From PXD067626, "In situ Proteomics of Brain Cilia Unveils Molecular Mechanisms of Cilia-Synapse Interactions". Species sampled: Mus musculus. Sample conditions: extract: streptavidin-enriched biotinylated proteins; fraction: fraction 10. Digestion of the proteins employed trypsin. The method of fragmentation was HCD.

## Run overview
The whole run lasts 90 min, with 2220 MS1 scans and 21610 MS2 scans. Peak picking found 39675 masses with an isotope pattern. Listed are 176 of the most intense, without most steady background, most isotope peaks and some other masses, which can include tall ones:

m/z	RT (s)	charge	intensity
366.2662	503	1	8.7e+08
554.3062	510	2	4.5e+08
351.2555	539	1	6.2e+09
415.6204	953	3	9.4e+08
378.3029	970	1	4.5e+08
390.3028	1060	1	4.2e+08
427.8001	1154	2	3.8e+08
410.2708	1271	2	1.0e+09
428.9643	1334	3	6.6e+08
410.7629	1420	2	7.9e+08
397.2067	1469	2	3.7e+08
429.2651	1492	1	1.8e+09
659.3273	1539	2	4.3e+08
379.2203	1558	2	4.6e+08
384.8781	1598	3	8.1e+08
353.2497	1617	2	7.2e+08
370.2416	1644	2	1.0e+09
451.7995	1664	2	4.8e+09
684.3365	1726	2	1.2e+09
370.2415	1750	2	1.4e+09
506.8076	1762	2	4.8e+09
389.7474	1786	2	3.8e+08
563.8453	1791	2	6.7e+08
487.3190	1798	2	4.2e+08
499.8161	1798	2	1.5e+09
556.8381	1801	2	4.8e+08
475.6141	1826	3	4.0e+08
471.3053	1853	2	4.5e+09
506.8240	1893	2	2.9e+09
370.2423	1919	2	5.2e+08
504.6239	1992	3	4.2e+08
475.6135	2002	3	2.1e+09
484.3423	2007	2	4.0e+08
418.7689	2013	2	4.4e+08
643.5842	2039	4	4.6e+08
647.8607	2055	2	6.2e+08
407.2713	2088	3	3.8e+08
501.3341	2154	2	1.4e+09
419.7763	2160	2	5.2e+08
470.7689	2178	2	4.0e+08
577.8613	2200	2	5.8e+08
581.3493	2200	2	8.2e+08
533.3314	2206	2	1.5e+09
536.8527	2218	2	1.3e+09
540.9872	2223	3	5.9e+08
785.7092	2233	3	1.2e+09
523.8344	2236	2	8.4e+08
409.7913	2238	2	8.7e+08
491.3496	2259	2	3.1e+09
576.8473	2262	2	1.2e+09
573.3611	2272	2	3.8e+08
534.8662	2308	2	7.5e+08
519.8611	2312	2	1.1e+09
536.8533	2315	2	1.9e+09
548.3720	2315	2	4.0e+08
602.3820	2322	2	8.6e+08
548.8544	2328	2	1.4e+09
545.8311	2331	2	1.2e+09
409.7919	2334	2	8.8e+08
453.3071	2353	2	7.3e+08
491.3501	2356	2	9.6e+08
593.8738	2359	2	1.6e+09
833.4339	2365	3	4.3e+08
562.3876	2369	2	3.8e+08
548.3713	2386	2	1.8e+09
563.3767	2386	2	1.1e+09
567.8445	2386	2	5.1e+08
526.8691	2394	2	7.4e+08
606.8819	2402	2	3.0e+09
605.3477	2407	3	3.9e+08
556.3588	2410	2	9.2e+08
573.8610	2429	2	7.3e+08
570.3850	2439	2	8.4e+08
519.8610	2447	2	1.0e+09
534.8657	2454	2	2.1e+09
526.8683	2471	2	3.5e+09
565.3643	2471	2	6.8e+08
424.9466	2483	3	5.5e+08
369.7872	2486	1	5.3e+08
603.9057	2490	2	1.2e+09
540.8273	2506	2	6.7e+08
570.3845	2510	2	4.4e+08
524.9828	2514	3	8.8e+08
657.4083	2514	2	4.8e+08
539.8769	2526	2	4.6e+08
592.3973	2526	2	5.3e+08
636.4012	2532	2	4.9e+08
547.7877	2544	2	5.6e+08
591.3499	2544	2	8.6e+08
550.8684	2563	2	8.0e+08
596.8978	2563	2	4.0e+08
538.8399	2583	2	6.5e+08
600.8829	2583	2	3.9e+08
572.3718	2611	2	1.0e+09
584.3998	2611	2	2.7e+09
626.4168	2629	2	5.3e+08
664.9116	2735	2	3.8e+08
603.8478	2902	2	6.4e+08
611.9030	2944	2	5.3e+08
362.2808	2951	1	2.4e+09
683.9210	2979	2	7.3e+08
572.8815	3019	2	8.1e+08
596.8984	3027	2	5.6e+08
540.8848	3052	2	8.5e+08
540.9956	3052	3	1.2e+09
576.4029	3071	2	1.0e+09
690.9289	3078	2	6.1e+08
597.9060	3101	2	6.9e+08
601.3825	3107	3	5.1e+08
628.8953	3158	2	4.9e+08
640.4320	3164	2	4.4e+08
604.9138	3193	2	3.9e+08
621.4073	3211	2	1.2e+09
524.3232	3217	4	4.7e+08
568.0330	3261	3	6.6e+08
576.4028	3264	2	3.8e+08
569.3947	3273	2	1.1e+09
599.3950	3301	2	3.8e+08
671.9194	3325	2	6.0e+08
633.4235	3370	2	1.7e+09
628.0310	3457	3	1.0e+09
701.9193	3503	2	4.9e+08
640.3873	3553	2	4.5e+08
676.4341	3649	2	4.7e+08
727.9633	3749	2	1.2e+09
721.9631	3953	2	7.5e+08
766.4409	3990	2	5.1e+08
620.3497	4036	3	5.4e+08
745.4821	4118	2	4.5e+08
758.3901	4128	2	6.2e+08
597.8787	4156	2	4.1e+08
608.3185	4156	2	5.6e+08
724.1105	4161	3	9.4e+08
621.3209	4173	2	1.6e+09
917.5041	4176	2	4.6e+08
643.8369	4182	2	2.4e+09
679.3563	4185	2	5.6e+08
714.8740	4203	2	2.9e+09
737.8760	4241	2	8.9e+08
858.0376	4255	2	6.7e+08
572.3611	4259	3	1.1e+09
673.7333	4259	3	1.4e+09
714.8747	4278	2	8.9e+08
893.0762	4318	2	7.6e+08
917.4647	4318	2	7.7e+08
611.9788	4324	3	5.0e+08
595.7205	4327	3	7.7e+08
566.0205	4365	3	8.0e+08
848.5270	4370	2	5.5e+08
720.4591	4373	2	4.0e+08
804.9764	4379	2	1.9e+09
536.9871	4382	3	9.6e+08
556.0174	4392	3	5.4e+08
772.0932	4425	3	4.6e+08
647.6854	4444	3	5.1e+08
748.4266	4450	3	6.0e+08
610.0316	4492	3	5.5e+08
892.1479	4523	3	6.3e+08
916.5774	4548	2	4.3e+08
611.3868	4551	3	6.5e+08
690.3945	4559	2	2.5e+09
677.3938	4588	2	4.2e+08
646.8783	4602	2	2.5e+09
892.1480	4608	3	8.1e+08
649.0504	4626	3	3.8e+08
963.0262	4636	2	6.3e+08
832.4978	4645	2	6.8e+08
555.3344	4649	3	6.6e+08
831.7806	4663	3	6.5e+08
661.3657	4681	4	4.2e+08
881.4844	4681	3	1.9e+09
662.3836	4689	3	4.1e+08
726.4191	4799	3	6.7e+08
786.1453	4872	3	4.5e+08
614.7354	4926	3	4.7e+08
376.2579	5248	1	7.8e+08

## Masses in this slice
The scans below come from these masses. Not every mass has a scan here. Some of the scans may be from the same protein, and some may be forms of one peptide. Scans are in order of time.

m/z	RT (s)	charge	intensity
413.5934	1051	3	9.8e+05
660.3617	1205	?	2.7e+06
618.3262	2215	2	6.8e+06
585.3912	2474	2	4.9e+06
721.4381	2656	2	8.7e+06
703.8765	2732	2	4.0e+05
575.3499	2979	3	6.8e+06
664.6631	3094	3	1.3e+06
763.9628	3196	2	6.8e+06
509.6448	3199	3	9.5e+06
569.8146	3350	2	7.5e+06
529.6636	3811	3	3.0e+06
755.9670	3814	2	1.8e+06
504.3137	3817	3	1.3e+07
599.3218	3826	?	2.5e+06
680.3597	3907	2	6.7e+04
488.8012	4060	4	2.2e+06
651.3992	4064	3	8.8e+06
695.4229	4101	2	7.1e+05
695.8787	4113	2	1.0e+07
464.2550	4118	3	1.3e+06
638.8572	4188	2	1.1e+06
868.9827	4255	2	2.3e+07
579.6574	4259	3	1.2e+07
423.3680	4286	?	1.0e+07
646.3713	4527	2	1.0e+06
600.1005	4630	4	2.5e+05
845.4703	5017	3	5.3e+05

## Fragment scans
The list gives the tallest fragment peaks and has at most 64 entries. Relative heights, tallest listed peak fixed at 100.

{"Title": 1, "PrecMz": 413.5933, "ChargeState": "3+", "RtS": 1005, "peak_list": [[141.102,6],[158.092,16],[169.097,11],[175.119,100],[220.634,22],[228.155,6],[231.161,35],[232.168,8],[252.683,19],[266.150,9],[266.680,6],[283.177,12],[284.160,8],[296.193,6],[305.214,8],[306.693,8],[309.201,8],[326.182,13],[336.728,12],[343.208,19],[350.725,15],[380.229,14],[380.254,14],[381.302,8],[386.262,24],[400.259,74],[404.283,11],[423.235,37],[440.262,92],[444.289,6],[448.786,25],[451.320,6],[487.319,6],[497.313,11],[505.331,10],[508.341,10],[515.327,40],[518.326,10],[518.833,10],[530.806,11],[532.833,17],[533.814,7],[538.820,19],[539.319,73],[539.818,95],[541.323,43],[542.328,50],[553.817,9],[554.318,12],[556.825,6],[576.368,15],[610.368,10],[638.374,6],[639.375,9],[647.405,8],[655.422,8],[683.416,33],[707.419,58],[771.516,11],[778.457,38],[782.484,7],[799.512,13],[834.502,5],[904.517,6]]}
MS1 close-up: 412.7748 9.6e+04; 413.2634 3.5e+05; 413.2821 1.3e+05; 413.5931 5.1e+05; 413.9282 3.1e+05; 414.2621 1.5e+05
Sequences that fit:
1. (tmtpro)-RAPAVPPAR [0.99]
Peaks accounted for: 141.102 is int AP-CO; 158.092 is y1-NH3; 169.097 is int AP; 175.119 is y1; 220.634 is y4++; 231.161 is b1++; 266.150 is int PPA; 266.680 is b2++; 305.214 is cleaved tag; 306.693 is b3-NH3++; 326.182 is y3-NH3; 343.208 is y3; 350.725 is b4++; 400.259 is b5++; 423.235 is y4-NH3; 440.262 is y4; 448.786 is b6++; 497.313 is b7++; 515.327 is b2-NH3; 532.833 is b8++; 610.368 is y6; 683.416 is b4-NH3; 707.419 is y7; 771.516 is a5; 778.457 is y8; 782.484 is b5-NH3; 799.512 is b5

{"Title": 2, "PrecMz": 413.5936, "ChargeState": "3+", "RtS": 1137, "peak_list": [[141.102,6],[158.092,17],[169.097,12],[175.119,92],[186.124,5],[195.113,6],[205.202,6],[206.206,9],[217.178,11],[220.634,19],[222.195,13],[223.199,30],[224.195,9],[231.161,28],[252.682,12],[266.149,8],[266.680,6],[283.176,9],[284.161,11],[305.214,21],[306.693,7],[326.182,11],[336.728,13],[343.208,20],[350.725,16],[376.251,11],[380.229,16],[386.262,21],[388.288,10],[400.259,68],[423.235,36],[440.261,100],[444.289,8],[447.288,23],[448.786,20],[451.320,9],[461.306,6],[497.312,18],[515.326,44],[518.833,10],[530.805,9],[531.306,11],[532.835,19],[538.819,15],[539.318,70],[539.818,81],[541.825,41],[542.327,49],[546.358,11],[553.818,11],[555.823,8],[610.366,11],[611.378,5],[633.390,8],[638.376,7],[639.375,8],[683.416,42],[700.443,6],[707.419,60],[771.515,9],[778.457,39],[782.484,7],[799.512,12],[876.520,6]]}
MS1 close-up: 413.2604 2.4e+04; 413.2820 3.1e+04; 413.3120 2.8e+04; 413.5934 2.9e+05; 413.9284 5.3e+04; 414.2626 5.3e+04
Same precursor as scan 1, but 2 min later. Recurring here: scan 1's b8++, y1, y3, y4, y4++, y6, y7 and y8.
Sequences that fit:
1. (tmtpro)-RAPAVPPAR [0.99]
Peaks accounted for: 141.102 is int AP-CO; 158.092 is y1-NH3; 169.097 is int AP; 175.119 is y1; 195.113 is int PP; 220.634 is y4++; 231.161 is b1++; 266.149 is int PPA; 266.680 is b2++; 305.214 is cleaved tag; 306.693 is b3-NH3++; 326.182 is y3-NH3; 343.208 is y3; 350.725 is b4++; 400.259 is b5++; 423.235 is y4-NH3; 440.261 is y4; 448.786 is b6++; 497.312 is b7++; 515.326 is b2-NH3; 532.835 is b8++; 610.366 is y6; 683.416 is b4-NH3; 700.443 is b4; 707.419 is y7; 771.515 is a5; 778.457 is y8; 782.484 is b5-NH3; 799.512 is b5

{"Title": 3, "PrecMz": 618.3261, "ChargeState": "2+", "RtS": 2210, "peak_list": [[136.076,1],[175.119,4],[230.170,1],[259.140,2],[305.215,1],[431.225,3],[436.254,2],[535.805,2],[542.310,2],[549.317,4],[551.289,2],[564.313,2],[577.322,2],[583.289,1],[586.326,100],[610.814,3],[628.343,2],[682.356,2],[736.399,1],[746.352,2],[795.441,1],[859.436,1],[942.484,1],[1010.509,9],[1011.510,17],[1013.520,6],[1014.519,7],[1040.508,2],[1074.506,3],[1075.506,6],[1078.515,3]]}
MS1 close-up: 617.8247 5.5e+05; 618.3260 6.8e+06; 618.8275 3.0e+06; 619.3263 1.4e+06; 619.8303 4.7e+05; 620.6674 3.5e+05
Sequences that fit:
1. (tmtpro)-MM(ox)YLTTR [0.85]
Peaks accounted for: 136.076 is Y immonium; 175.119 is y1; 259.140 is y2-NH3; 305.215 is cleaved tag; 436.254 is b1; 583.289 is b2; 586.326 is parent-CH4SO++; 682.356 is b3-CH4SO; 736.399 is y6-CH4SO; 746.352 is b3; 795.441 is b4-CH4SO; 859.436 is b4

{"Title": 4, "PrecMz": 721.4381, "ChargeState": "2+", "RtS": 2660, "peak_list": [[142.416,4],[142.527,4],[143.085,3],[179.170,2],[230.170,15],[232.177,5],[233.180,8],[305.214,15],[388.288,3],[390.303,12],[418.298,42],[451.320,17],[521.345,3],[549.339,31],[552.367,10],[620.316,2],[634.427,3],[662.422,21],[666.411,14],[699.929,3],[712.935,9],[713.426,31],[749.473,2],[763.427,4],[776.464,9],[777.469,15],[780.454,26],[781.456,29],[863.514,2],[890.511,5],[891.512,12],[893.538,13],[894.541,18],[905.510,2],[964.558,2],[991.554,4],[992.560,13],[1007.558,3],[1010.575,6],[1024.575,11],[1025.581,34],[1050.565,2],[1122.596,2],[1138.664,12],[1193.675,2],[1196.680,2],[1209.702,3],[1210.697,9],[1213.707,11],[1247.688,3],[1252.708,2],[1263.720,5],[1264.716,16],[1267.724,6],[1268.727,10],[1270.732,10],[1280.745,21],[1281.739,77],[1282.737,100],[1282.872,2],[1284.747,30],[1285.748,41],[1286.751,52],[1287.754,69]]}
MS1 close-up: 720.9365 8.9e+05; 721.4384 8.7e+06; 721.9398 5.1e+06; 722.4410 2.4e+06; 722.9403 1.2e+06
Sequences that fit:
1. (tmtpro)-LMINNTK(tmtpro) [0.99]
Peaks accounted for: 305.214 is cleaved tag; 390.303 is a1; 418.298 is b1; 451.320 is y1; 521.345 is a2; 549.339 is b2; 552.367 is y2; 634.427 is a3; 662.422 is b3; 666.411 is y3; 763.427 is y4-NH3; 776.464 is b4; 780.454 is y4; 890.511 is b5; 893.538 is y5; 991.554 is b6; 1007.558 is y6-NH3; 1024.575 is y6

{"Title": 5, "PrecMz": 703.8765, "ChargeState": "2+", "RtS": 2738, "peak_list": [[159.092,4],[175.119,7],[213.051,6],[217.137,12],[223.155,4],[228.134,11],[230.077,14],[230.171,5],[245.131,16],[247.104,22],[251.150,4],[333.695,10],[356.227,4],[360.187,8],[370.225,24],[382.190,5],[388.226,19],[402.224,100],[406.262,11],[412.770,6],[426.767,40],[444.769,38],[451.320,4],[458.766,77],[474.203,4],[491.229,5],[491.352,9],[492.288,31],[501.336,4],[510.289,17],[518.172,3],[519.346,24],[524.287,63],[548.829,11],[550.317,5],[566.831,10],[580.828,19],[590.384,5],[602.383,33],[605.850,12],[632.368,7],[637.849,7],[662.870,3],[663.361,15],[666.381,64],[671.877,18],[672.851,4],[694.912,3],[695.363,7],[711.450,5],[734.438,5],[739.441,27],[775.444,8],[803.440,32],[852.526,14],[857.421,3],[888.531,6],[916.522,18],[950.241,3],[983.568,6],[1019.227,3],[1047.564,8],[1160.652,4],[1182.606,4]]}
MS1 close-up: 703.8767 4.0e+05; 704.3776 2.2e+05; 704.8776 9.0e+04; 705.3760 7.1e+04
Sequences that fit:
1. (tmtpro)-TIM(ox)HLMINN [0.99]
Peaks accounted for: 217.137 is int LM-CO; 223.155 is int HL-CO; 228.134 is int IN; 230.077 is y2-NH3; 245.131 is int LM; 247.104 is y2; 251.150 is int HL; 360.187 is y3; 382.190 is int HLM; 402.224 is b4++; 406.262 is b1; 458.766 is b5++; 474.203 is y4-NH3; 491.229 is y4; 491.352 is a2; 501.336 is b2-H2O; 519.346 is b2; 524.287 is b6++; 580.828 is b7++; 602.383 is b3-CH4SO; 637.849 is b8++; 666.381 is b3; 671.877 is parent-CH4SO++; 695.363 is parent-NH3++; 739.441 is b4-CH4SO; 775.444 is a4; 803.440 is b4; 852.526 is b5-CH4SO; 888.531 is a5; 916.522 is b5; 983.568 is b6-CH4SO; 1047.564 is b6; 1160.652 is b7

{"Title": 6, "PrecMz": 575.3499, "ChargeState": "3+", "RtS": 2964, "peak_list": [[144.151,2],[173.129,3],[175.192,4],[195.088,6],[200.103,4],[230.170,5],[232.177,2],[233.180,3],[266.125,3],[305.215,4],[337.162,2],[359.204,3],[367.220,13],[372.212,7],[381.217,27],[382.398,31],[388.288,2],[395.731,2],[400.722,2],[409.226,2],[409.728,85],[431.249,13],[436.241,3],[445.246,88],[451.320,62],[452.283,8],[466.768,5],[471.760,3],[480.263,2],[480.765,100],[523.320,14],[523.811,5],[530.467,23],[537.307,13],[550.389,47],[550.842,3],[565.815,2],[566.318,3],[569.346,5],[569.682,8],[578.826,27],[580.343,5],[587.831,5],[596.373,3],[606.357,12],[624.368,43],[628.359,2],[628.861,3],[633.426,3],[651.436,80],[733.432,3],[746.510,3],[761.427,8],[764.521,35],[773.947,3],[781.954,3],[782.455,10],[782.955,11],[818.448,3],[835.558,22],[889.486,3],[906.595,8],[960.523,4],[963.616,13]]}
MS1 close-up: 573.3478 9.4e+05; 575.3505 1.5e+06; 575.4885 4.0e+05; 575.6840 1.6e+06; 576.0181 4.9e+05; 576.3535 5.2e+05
Sequences that fit:
1. (tmtpro)-FATHGAALTVK(tmtpro) [0.99]
Peaks accounted for: 195.088 is int HG; 200.103 is int GAA; 266.125 is int HGA; 305.215 is cleaved tag; 337.162 is int HGAA; 372.212 is b4-H2O++; 381.217 is b4++; 400.722 is b5-H2O++; 409.728 is b5++; 436.241 is b6-H2O++; 445.246 is b6++; 451.320 is y1; 452.283 is b1; 471.760 is b7-H2O++; 480.765 is b7++; 523.320 is b2; 537.307 is b8++; 550.389 is y2; 550.842 is y8++; 569.346 is parent-H2O+++; 569.682 is parent-H2O+++ M+1; 578.826 is b9-H2O++; 587.831 is b9++; 596.373 is a3; 606.357 is b3-H2O; 624.368 is b3; 628.359 is b10-H2O++; 628.861 is b10-H2O++ M+1; 633.426 is y3-H2O; 651.436 is y3; 733.432 is a4; 746.510 is y4-H2O; 761.427 is b4; 764.521 is y4; 818.448 is b5; 835.558 is y5; 889.486 is b6; 906.595 is y6; 960.523 is b7; 963.616 is y7

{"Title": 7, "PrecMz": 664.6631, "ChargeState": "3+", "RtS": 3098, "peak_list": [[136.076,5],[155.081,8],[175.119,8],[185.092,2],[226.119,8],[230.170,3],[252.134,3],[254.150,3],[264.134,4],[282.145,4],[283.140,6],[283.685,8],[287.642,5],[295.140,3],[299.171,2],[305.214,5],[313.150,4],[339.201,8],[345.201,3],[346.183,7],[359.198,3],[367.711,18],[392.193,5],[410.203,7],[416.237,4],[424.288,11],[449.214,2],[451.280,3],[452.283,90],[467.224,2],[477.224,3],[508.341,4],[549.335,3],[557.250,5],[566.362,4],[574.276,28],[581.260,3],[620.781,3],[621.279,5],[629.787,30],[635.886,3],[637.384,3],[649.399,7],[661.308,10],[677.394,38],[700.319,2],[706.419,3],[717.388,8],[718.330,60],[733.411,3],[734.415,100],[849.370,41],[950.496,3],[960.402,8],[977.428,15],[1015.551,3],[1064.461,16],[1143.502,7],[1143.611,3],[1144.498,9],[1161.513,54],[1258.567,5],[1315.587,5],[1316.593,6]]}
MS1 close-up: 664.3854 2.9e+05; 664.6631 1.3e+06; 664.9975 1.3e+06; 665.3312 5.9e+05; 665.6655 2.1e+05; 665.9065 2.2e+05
Sequences that fit:
1. (tmtpro)-FPQGPPSQMGSPMGNR [0.99]
Peaks accounted for: 155.081 is int GP; 175.119 is y1; 185.092 is int PS; 226.119 is int PQ; 252.134 is int GPP; 264.134 is int PPS-H2O; 282.145 is int PPS; 283.140 is int PQG; 287.642 is y5++; 295.140 is int PSQ-H2O; 305.214 is cleaved tag; 313.150 is int PSQ; 346.183 is y3; 410.203 is int PPSQ; 424.288 is a1; 452.283 is b1; 477.224 is y4; 549.335 is b2; 557.250 is y5-NH3; 574.276 is y5; 581.260 is y11++; 620.781 is y12-H2O++; 621.279 is y12-NH3++; 629.787 is y12++; 649.399 is a3; 661.308 is y6; 677.394 is b3; 700.319 is y7-H2O; 706.419 is a4; 717.388 is b4-NH3; 718.330 is y7; 734.415 is b4; 849.370 is y8; 960.402 is y9-NH3; 977.428 is y9; 1015.551 is b7; 1064.461 is y10; 1143.502 is y11-H2O; 1143.611 is b8; 1161.513 is y11; 1258.567 is y12; 1315.587 is y13; 1316.593 is y13 M+1

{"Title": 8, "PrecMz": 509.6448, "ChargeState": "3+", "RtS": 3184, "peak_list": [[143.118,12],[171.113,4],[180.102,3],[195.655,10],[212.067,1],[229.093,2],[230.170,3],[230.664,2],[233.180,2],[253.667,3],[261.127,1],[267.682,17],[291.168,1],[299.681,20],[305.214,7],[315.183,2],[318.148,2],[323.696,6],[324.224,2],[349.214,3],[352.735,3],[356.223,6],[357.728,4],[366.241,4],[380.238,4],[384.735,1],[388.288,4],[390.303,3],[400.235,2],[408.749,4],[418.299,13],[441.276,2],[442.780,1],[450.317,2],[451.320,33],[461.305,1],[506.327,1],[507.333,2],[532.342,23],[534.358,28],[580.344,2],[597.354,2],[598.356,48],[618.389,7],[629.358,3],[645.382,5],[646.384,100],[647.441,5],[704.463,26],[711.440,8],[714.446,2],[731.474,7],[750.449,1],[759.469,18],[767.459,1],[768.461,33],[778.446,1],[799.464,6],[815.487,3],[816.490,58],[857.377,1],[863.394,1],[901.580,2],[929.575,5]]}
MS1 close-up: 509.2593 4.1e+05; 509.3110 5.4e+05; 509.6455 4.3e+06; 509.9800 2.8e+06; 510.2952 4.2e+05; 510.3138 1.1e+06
Sequences that fit:
1. (tmtpro)-INNIGIM(ox)K(tmtpro) [0.99]
Peaks accounted for: 143.118 is int IG-CO; 171.113 is int IG; 229.093 is int NN; 261.127 is int IM(ox); 267.682 is y2-CH4SO++; 291.168 is y2-NH3++; 299.681 is y2++; 305.214 is cleaved tag; 318.148 is int GIM(ox); 324.224 is y3-CH4SO++; 352.735 is y4-CH4SO++; 356.223 is y3++; 384.735 is y4++; 390.303 is a1; 418.299 is b1; 441.276 is y5++; 451.320 is y1; 532.342 is b2; 534.358 is y2-CH4SO; 580.344 is y2-H2O; 598.356 is y2; 618.389 is a3; 629.358 is b3-NH3; 646.384 is b3; 647.441 is y3-CH4SO; 704.463 is y4-CH4SO; 711.440 is y3; 731.474 is a4; 750.449 is y4-H2O; 759.469 is b4; 768.461 is y4; 799.464 is b5-NH3; 816.490 is b5; 901.580 is a6; 929.575 is b6

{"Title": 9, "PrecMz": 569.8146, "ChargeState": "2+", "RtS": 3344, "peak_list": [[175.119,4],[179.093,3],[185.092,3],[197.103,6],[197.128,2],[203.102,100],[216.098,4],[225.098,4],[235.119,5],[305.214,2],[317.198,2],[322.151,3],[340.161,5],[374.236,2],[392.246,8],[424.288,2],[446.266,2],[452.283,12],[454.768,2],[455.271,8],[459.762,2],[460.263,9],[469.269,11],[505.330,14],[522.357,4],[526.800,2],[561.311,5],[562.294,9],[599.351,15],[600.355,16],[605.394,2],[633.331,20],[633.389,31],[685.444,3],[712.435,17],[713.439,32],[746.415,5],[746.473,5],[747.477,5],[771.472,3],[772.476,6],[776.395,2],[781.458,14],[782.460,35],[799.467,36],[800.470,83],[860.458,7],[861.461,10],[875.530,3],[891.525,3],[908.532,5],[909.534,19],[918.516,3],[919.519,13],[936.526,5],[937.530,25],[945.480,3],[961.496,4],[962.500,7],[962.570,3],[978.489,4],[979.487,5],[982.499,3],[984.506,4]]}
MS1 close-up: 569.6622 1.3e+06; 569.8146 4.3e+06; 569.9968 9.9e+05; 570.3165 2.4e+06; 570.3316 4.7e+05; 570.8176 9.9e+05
Sequences that fit:
1. (tmtpro)-FFLSHPS [0.95]
Peaks accounted for: 185.092 is y2-H2O; 203.102 is y2; 305.214 is cleaved tag; 322.151 is y3-H2O; 340.161 is y3; 424.288 is a1; 452.283 is b1; 459.762 is b5-H2O++; 599.351 is b2; 712.435 is b3; 771.472 is a4; 781.458 is b4-H2O; 799.467 is b4; 908.532 is a5; 918.516 is b5-H2O; 936.526 is b5

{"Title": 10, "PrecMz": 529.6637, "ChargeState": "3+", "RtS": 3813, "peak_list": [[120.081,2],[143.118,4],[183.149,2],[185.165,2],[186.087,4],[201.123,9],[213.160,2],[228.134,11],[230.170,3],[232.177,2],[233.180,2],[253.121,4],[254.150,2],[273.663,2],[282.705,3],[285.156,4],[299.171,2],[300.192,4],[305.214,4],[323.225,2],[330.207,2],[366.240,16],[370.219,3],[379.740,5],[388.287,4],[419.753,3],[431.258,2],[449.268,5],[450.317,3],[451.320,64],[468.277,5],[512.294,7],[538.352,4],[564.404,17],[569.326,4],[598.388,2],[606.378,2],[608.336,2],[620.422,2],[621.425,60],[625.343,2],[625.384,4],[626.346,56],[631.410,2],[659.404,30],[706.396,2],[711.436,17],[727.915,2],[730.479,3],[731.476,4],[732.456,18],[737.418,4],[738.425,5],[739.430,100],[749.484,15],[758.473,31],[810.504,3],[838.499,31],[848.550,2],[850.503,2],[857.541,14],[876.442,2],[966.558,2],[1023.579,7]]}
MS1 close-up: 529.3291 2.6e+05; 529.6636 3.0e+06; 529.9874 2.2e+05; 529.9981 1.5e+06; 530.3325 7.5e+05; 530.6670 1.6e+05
Sequences that fit:
1. (tmtpro)-YTGIVQGLK(tmtpro) [0.99]
Peaks accounted for: 185.165 is int IV-CO; 186.087 is int QG; 213.160 is int IV; 228.134 is int VQ; 282.705 is y2++; 285.156 is int VQG; 299.171 is int QGL; 305.214 is cleaved tag; 451.320 is y1; 468.277 is b1; 564.404 is y2; 569.326 is b2; 608.336 is b3-H2O; 621.425 is y3; 626.346 is b3; 711.436 is a4; 731.476 is y4-H2O; 732.456 is y4-NH3; 739.430 is b4; 749.484 is y4; 810.504 is a5; 838.499 is b5; 848.550 is y5; 966.558 is b6; 1023.579 is b7

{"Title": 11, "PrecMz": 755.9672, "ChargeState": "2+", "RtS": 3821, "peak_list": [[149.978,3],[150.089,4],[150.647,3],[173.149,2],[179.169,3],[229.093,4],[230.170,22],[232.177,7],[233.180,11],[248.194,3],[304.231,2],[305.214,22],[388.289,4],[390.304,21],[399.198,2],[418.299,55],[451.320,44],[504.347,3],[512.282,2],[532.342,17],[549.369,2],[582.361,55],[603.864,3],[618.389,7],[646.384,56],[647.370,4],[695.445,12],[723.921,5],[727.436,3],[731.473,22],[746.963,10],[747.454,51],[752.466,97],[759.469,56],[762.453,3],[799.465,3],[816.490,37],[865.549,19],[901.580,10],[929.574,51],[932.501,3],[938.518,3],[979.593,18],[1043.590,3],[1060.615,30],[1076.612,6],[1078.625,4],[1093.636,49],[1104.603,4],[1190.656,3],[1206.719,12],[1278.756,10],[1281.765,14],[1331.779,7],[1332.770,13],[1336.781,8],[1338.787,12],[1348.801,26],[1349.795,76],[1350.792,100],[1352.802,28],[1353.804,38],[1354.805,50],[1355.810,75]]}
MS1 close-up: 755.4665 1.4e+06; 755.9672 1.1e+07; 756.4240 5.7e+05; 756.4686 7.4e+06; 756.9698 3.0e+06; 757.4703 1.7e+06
Against scan 8, the neutral mass is about 15.99 Da lighter. The peaks in common include that scan's b1, b2, b3, b4, b5, b6 and y1. Shifted by that mass: that scan's y2 to 582.361, y3 to 695.445, y4 to 752.466.
Sequences that fit:
1. (tmtpro)-INNIGIMK(tmtpro) [0.99]
Peaks accounted for: 229.093 is int NN; 305.214 is cleaved tag; 390.304 is a1; 399.198 is int NNIG; 418.299 is b1; 451.320 is y1; 504.347 is a2; 532.342 is b2; 582.361 is y2; 618.389 is a3; 646.384 is b3; 695.445 is y3; 731.473 is a4; 746.963 is parent-H2O++; 747.454 is parent-NH3++; 752.466 is y4; 759.469 is b4; 799.465 is b5-NH3; 816.490 is b5; 865.549 is y5; 901.580 is a6; 929.574 is b6; 979.593 is y6; 1043.590 is b7-NH3; 1060.615 is b7; 1076.612 is y7-NH3; 1093.636 is y7

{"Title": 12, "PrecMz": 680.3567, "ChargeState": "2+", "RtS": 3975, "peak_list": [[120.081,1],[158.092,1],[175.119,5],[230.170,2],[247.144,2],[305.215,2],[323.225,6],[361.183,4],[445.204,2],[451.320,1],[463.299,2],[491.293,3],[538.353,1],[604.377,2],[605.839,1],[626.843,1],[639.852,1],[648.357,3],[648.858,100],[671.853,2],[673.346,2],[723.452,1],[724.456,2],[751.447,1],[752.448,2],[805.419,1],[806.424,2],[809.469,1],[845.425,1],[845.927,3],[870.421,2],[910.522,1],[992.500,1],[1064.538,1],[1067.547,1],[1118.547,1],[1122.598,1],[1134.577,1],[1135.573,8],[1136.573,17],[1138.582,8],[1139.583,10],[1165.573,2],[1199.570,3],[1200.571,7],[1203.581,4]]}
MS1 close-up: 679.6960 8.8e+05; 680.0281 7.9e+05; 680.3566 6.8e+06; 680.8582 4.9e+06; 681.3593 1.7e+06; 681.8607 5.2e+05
Sequences that fit:
1. (tmtpro)-WLFGTM(ox)ER [0.90]
Peaks accounted for: 120.081 is F immonium; 158.092 is y1-NH3; 175.119 is y1; 305.215 is cleaved tag; 463.299 is a1; 491.293 is b1; 604.377 is b2; 648.357 is parent-CH4SO++; 671.853 is parent-NH3++; 723.452 is a3; 751.447 is b3; 805.419 is y7-CH4SO

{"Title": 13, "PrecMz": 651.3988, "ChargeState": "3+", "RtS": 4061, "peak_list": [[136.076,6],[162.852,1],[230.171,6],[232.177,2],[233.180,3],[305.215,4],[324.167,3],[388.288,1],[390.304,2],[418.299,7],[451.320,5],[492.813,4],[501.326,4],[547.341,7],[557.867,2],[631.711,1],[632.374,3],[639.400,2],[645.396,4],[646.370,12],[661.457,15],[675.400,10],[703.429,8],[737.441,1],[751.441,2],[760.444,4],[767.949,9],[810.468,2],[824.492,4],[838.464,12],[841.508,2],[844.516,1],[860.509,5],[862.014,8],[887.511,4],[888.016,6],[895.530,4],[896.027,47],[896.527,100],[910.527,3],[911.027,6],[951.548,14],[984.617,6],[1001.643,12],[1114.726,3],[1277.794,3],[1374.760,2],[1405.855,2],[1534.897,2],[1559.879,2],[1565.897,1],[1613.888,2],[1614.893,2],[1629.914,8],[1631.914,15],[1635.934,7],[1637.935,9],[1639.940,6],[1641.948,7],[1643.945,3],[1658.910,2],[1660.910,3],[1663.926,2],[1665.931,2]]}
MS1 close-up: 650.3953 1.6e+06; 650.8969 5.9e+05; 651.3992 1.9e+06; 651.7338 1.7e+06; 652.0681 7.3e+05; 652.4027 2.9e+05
Sequences that fit:
1. (tmtpro)-LEQYLPSRPLK(tmtpro) [0.99]
Peaks accounted for: 136.076 is Y immonium; 305.215 is cleaved tag; 390.304 is a1; 418.299 is b1; 451.320 is y1; 492.813 is y6-NH3++; 501.326 is y6++; 547.341 is b2; 557.867 is y7++; 639.400 is y8++; 645.396 is parent-H2O+++; 646.370 is b8++; 661.457 is y3; 675.400 is b3; 703.429 is y9++; 751.441 is b10++; 767.949 is y10++; 810.468 is a4; 838.464 is b4; 951.548 is b5; 984.617 is y6-NH3; 1001.643 is y6; 1114.726 is y7; 1277.794 is y8; 1405.855 is y9; 1534.897 is y10

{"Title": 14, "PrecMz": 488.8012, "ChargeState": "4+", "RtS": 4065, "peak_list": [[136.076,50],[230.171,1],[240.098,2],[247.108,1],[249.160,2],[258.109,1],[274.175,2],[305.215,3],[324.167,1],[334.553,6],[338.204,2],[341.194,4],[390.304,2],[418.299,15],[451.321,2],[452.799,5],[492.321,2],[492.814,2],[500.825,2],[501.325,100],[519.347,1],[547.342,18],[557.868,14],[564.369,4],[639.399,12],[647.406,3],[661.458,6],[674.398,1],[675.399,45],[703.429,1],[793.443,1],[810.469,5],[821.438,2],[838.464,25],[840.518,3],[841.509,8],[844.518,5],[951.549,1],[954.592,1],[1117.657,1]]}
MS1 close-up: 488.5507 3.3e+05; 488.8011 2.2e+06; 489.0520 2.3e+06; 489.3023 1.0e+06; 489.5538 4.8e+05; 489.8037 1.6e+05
Same neutral mass as scan 13, in a different charge state and at about the same time. Recurring here: scan 13's b4, b5, y1, y3, y6++, y7++, y8++ and y9++.
Sequences that fit:
1. (tmtpro)-LEQYLPSRPLK(tmtpro) [0.99]
Peaks accounted for: 136.076 is Y immonium; 240.098 is int EQ-H2O; 258.109 is int EQ; 305.215 is cleaved tag; 334.553 is y6+++; 341.194 is int PSR; 390.304 is a1; 418.299 is b1; 451.321 is y1; 452.799 is y5++; 492.321 is y6-H2O++; 492.814 is y6-NH3++; 501.325 is y6++; 519.347 is a2; 547.342 is b2; 557.868 is y7++; 639.399 is y8++; 647.406 is a3; 661.458 is y3; 675.399 is b3; 703.429 is y9++; 810.469 is a4; 821.438 is b4-NH3; 838.464 is b4; 951.549 is b5

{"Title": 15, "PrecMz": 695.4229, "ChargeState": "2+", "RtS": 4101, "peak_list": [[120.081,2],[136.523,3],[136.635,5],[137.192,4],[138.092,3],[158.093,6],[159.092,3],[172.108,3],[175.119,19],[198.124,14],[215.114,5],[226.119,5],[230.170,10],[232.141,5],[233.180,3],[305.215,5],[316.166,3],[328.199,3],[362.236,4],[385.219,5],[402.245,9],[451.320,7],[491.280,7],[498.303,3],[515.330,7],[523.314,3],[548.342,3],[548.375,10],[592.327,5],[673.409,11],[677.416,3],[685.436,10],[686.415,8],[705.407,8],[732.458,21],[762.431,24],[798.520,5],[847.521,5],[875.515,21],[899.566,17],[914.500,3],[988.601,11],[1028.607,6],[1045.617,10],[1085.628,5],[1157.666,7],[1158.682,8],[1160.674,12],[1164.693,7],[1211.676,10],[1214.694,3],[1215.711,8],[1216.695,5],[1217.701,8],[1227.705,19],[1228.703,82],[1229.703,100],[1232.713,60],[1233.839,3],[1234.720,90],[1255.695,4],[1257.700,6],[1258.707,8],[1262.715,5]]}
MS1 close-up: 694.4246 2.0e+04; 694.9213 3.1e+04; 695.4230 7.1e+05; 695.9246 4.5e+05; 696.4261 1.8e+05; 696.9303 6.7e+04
Sequences that fit:
1. (tmtpro)-GETLGIIGLGR [0.99]
Peaks accounted for: 158.093 is y1-NH3; 175.119 is y1; 215.114 is y2-NH3; 232.141 is y2; 305.215 is cleaved tag; 328.199 is y3-NH3; 362.236 is b1; 385.219 is y4-NH3; 402.245 is y4; 491.280 is b2; 498.303 is y5-NH3; 515.330 is y5; 592.327 is b3; 677.416 is a4; 685.436 is y7; 686.415 is parent-H2O++; 705.407 is b4; 762.431 is b5; 798.520 is y8; 847.521 is a6; 875.515 is b6; 899.566 is y9; 988.601 is b7; 1028.607 is y10; 1045.617 is b8

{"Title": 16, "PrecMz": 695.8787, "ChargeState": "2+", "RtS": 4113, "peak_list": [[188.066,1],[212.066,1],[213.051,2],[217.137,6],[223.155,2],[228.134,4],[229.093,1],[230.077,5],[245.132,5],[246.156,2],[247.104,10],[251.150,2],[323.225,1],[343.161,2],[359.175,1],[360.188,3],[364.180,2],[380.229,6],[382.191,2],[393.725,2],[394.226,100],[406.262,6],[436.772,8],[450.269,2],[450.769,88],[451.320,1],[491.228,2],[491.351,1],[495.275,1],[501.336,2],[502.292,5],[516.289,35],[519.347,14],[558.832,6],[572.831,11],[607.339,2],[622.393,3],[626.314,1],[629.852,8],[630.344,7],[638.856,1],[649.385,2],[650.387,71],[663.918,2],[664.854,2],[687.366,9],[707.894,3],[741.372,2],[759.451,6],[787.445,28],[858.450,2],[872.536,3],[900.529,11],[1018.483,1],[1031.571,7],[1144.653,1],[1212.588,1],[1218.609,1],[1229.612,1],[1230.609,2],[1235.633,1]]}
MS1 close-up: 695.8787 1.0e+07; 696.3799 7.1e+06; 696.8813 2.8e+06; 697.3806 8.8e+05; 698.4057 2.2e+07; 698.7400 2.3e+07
Relative to scan 5, this peptide measures about 16.00 Da lighter. Recurring here: scan 5's b1, b2, y2, y3 and y4. Shifted by that mass, divided by the ion's charge: scan 5's b3 to 650.387, b4 to 787.445, b4++ to 394.226, b5 to 900.529, b5++ to 450.769.
Sequences that fit:
1. (tmtpro)-TIMHLMINN [0.99]
Peaks accounted for: 217.137 is int IM-CO; 223.155 is int HL-CO; 228.134 is int IN; 229.093 is y2-H2O; 230.077 is y2-NH3; 245.132 is int IM; 247.104 is y2; 251.150 is int HL; 343.161 is y3-NH3; 359.175 is int MIN; 360.188 is y3; 382.191 is int IMH; 394.226 is b4++; 406.262 is b1; 450.769 is b5++; 491.228 is y4; 491.351 is a2; 495.275 is int IMHL; 501.336 is b2-H2O; 516.289 is b6++; 519.347 is b2; 572.831 is b7++; 622.393 is a3; 629.852 is b8++; 650.387 is b3; 687.366 is parent-NH3++; 741.372 is y6; 759.451 is a4; 787.445 is b4; 872.536 is a5; 900.529 is b5; 1031.571 is b6; 1144.653 is b7

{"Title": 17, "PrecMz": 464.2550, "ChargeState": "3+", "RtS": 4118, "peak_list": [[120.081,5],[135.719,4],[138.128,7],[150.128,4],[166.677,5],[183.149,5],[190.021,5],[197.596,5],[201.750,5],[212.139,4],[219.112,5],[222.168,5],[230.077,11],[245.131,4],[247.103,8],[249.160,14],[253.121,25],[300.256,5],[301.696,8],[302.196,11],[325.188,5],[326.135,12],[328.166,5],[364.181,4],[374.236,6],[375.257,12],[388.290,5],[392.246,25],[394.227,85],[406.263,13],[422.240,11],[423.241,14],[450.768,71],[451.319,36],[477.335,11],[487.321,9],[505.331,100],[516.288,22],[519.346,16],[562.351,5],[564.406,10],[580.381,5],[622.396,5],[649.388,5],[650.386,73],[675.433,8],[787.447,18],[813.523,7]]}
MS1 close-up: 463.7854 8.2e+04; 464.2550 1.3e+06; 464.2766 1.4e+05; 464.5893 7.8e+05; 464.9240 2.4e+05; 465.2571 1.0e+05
Same neutral mass as scan 16, in a different charge state and at about the same time. Recurring here: scan 16's b1, b2, b3, b4, b4++, b5++, b6++ and y2.
Sequences that fit:
1. (tmtpro)-TIMHLMINN [0.99]
Peaks accounted for: 230.077 is y2-NH3; 245.131 is int IM; 247.103 is y2; 394.227 is b4++; 406.263 is b1; 450.768 is b5++; 516.288 is b6++; 519.346 is b2; 622.396 is a3; 650.386 is b3; 787.447 is b4

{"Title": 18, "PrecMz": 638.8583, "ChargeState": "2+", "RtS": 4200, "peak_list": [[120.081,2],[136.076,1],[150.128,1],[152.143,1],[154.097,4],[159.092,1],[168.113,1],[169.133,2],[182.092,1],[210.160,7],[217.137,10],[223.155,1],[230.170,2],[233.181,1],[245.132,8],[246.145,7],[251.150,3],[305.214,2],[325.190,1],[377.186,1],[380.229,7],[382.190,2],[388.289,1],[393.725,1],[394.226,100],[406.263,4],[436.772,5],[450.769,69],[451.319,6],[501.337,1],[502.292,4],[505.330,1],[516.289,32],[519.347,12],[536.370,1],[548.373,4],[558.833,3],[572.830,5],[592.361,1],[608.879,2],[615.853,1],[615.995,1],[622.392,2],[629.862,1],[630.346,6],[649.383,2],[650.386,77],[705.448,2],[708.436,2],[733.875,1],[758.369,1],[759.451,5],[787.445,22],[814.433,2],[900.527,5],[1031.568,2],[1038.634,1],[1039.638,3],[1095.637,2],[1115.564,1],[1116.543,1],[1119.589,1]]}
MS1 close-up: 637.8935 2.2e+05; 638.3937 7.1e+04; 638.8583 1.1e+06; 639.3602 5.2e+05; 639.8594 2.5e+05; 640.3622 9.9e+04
Relative to scan 16, the neutral mass is about 114.04 Da lighter. Shared peaks include that scan's b3, b4, b4++, b5, b5++, b6, b6++ and b7++. Shifted by that mass: that scan's y3 to 246.145 (y2 here), y4 to 377.186 (y3 here).
Sequences that fit:
1. (tmtpro)-TIMHLMIN [0.99]
Peaks accounted for: 217.137 is int IM-CO; 223.155 is int HL-CO; 245.132 is int IM; 246.145 is y2; 251.150 is int HL; 305.214 is cleaved tag; 377.186 is y3; 382.190 is int IMH; 394.226 is b4++; 406.263 is b1; 450.769 is b5++; 501.337 is b2-H2O; 516.289 is b6++; 519.347 is b2; 572.830 is b7++; 622.392 is a3; 630.346 is parent-NH3++; 650.386 is b3; 758.369 is y6; 759.451 is a4; 787.445 is b4; 900.527 is b5; 1031.568 is b6

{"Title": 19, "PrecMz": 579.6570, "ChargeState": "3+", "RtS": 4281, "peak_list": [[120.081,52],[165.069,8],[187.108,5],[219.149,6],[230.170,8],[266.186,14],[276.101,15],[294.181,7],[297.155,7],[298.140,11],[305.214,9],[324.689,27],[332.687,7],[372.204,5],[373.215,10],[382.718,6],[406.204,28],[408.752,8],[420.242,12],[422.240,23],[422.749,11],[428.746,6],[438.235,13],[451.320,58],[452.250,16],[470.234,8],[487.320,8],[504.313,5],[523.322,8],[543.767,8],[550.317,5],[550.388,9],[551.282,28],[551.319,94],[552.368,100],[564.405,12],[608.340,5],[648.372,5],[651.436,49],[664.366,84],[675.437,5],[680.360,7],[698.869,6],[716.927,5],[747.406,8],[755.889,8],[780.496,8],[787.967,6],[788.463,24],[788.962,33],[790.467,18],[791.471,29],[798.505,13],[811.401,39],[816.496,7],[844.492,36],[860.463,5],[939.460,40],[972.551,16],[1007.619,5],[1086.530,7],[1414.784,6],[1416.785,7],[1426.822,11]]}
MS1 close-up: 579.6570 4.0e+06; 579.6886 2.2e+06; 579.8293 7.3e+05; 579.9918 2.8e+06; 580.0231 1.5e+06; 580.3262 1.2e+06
Sequences that fit:
1. (tmtpro)-DMLM(ox)QFVTK(tmtpro) [0.99]
Peaks accounted for: 120.081 is F immonium; 276.101 is int M(ox)Q; 305.214 is cleaved tag; 420.242 is b1; 451.320 is y1; 551.282 is b2; 552.368 is y2; 651.436 is y3; 664.366 is b3; 747.406 is b4-CH4SO; 780.496 is y4-H2O; 798.505 is y4; 811.401 is b4; 939.460 is b5; 1086.530 is b6

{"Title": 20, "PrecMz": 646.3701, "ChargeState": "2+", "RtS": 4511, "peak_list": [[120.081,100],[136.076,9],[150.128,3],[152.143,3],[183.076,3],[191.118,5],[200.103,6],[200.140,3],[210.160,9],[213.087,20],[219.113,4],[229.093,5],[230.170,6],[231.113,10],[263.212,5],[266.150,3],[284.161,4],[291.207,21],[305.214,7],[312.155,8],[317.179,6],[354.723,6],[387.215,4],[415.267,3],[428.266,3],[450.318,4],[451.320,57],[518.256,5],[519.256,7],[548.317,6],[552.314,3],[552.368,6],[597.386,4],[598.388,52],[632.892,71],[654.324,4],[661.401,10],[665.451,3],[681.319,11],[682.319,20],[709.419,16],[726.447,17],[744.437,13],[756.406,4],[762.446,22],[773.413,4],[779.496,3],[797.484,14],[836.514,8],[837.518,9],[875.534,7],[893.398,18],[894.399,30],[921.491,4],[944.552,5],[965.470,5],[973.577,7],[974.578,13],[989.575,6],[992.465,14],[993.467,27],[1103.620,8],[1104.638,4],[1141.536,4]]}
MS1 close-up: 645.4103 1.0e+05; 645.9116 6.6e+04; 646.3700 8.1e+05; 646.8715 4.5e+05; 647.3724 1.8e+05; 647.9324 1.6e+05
Sequences that fit:
1. (tmtpro)-GWLTINNIG [0.70]
Peaks accounted for: 305.214 is cleaved tag; 548.317 is b2; 661.401 is b3; 762.446 is b4; 875.534 is b5; 989.575 is b6; 1103.620 is b7

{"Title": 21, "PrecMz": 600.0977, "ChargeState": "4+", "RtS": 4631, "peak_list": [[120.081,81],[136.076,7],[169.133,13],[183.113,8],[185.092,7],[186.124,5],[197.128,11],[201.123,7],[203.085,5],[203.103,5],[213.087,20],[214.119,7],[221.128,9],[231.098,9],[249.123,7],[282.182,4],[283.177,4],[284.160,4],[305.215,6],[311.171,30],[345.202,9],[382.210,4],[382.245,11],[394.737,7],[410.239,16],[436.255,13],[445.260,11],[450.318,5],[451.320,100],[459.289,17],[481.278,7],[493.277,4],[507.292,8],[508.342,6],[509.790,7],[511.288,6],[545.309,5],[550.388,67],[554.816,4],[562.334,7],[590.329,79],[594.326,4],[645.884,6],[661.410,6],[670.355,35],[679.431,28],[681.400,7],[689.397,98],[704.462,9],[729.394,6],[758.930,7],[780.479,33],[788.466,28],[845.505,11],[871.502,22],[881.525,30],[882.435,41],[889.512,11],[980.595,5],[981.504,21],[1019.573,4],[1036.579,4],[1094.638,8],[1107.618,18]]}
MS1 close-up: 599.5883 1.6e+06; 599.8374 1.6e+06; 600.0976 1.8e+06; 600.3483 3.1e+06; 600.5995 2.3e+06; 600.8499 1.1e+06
Sequences that fit:
1. (tmtpro)-PGMVVTFAPVNVTTEVK(tmtpro) [0.99]
Peaks accounted for: 120.081 is F immonium; 169.133 is int PV-CO; 183.113 is int VT-H2O; 185.092 is int TT-H2O; 186.124 is int VN-CO; 197.128 is int PV; 201.123 is int VT; 203.103 is int TT; 213.087 is int TE-H2O; 214.119 is int VN; 221.128 is int TF-CO; 231.098 is int TE; 249.123 is int TF; 305.215 is cleaved tag; 311.171 is int PVN; 382.210 is int APVN; 410.239 is int PVNV; 451.320 is y1; 459.289 is b2; 511.288 is int PVNVT; 550.388 is y2; 562.334 is a3; 590.329 is b3; 645.884 is y9++; 679.431 is y3; 681.400 is y10++; 689.397 is b4; 780.479 is y4; 788.466 is b5; 871.502 is b6-H2O; 881.525 is y5; 889.512 is b6; 980.595 is y6; 1036.579 is b7; 1094.638 is y7; 1107.618 is b8

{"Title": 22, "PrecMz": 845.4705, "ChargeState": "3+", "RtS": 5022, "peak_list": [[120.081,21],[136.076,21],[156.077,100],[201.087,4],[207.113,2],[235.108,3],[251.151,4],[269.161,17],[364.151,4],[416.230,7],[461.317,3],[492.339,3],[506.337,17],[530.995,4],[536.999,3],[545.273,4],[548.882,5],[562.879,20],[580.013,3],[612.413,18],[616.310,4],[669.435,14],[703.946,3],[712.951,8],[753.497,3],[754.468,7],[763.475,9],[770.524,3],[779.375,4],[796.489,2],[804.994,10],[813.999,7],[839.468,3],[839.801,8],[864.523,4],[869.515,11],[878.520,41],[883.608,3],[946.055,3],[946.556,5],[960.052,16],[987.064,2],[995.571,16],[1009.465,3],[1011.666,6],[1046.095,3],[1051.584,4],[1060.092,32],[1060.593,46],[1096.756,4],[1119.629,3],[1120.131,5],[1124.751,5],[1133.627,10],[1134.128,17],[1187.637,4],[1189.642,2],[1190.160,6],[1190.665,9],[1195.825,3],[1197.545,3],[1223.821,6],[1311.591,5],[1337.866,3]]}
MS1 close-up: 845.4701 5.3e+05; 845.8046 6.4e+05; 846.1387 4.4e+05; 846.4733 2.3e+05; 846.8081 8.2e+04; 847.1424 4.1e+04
Sequences that fit:
1. (tmtpro)-RPLVLQLVNSTTEYAEFLH [0.99]
Peaks accounted for: 120.081 is F immonium; 136.076 is Y immonium; 156.077 is y1; 201.087 is int AE; 207.113 is int YA-CO; 235.108 is int YA; 251.151 is y2-H2O; 269.161 is y2; 364.151 is int EYA; 416.230 is y3; 461.317 is b1; 506.337 is b6++; 545.273 is y4; 562.879 is b7++; 612.413 is b8++; 616.310 is y5; 669.435 is b9++; 703.946 is b10-H2O++; 712.951 is b10++; 753.497 is b4-NH3; 754.468 is b11-H2O++; 763.475 is b11++; 770.524 is b4; 779.375 is y6; 804.994 is b12-H2O++; 813.999 is b12++; 839.468 is parent-H2O+++; 839.801 is parent-NH3+++; 869.515 is b13-H2O++; 878.520 is b13++; 883.608 is b5; 960.052 is b14++; 987.064 is b15-NH3++; 995.571 is b15++; 1009.465 is y8; 1011.666 is b6; 1051.584 is b16-NH3++; 1060.092 is b16++; 1060.593 is b16++ M+1; 1096.756 is a7; 1124.751 is b7; 1133.627 is b17++; 1134.128 is b17++ M+1; 1190.160 is b18++; 1190.665 is b18++ M+1; 1195.825 is a8; 1197.545 is y10; 1223.821 is b8; 1311.591 is y11; 1337.866 is b9

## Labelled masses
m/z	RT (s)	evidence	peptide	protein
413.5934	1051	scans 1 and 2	(tmtpro)-RAPAVPPAR	Dnm1
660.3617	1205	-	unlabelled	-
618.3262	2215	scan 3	(tmtpro)-MM(ox)YLTTR	Pals2
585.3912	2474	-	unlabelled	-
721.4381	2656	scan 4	(tmtpro)-LMINNTK(tmtpro)	Dnm1 (or a close relative)
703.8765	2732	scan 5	(tmtpro)-TIM(ox)HLMINN	Dnm1 (or a close relative)
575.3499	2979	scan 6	(tmtpro)-FATHGAALTVK(tmtpro)	Pspc1
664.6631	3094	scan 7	(tmtpro)-FPQGPPSQMGSPMGNR	Pspc1
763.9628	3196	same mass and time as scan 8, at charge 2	(tmtpro)-INNIGIM(ox)K(tmtpro)	Dnm1
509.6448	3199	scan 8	(tmtpro)-INNIGIM(ox)K(tmtpro)	Dnm1
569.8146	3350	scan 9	(tmtpro)-FFLSHPS	Dnm1
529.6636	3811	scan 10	(tmtpro)-YTGIVQGLK(tmtpro)	Kpnb1
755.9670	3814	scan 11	(tmtpro)-INNIGIMK(tmtpro)	Dnm1
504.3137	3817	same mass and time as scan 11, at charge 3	(tmtpro)-INNIGIMK(tmtpro)	Dnm1
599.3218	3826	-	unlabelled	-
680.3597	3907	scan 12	(tmtpro)-WLFGTM(ox)ER	Chkb
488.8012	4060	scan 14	(tmtpro)-LEQYLPSRPLK(tmtpro)	Chkb
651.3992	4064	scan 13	(tmtpro)-LEQYLPSRPLK(tmtpro)	Chkb
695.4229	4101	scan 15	(tmtpro)-GETLGIIGLGR	Ctbp1
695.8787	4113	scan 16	(tmtpro)-TIMHLMINN	Dnm1 (or a close relative)
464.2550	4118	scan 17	(tmtpro)-TIMHLMINN	Dnm1 (or a close relative)
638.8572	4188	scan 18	(tmtpro)-TIMHLMIN	Dnm1 (or a close relative)
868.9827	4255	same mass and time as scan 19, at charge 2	(tmtpro)-DMLM(ox)QFVTK(tmtpro)	Dnm1
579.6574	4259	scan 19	(tmtpro)-DMLM(ox)QFVTK(tmtpro)	Dnm1
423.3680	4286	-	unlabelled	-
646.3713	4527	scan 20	(tmtpro)-GWLTINNIG (uncertain)	Dnm1, if the peptide is right
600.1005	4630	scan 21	(tmtpro)-PGMVVTFAPVNVTTEVK(tmtpro)	Eef1a1
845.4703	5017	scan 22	(tmtpro)-RPLVLQLVNSTTEYAEFLH	Dnm1

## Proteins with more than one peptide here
- Scans 1, 2, 4, 5, 8, 9, 11, 16, 17, 18, 19 and 22: 8 peptides of Dynamin-1 (Dnm1, P39053). These scans cover residues 67-85, 158-166, 258-264, 528-535, 684-694 and 784-792 of its 867 residues. 3 of the peptides could also come from a close relative. Scan 20 may belong here too.
- Scans 6 and 7: 2 peptides of Paraspeckle component 1 (Pspc1, Q8R326). These scans cover residues 150-160 and 467-482 of its 523 residues.
- Scans 12, 13 and 14: 2 peptides of Choline/ethanolamine kinase (Chkb, O55229). These scans cover residues 144-154 and 187-194 of its 394 residues.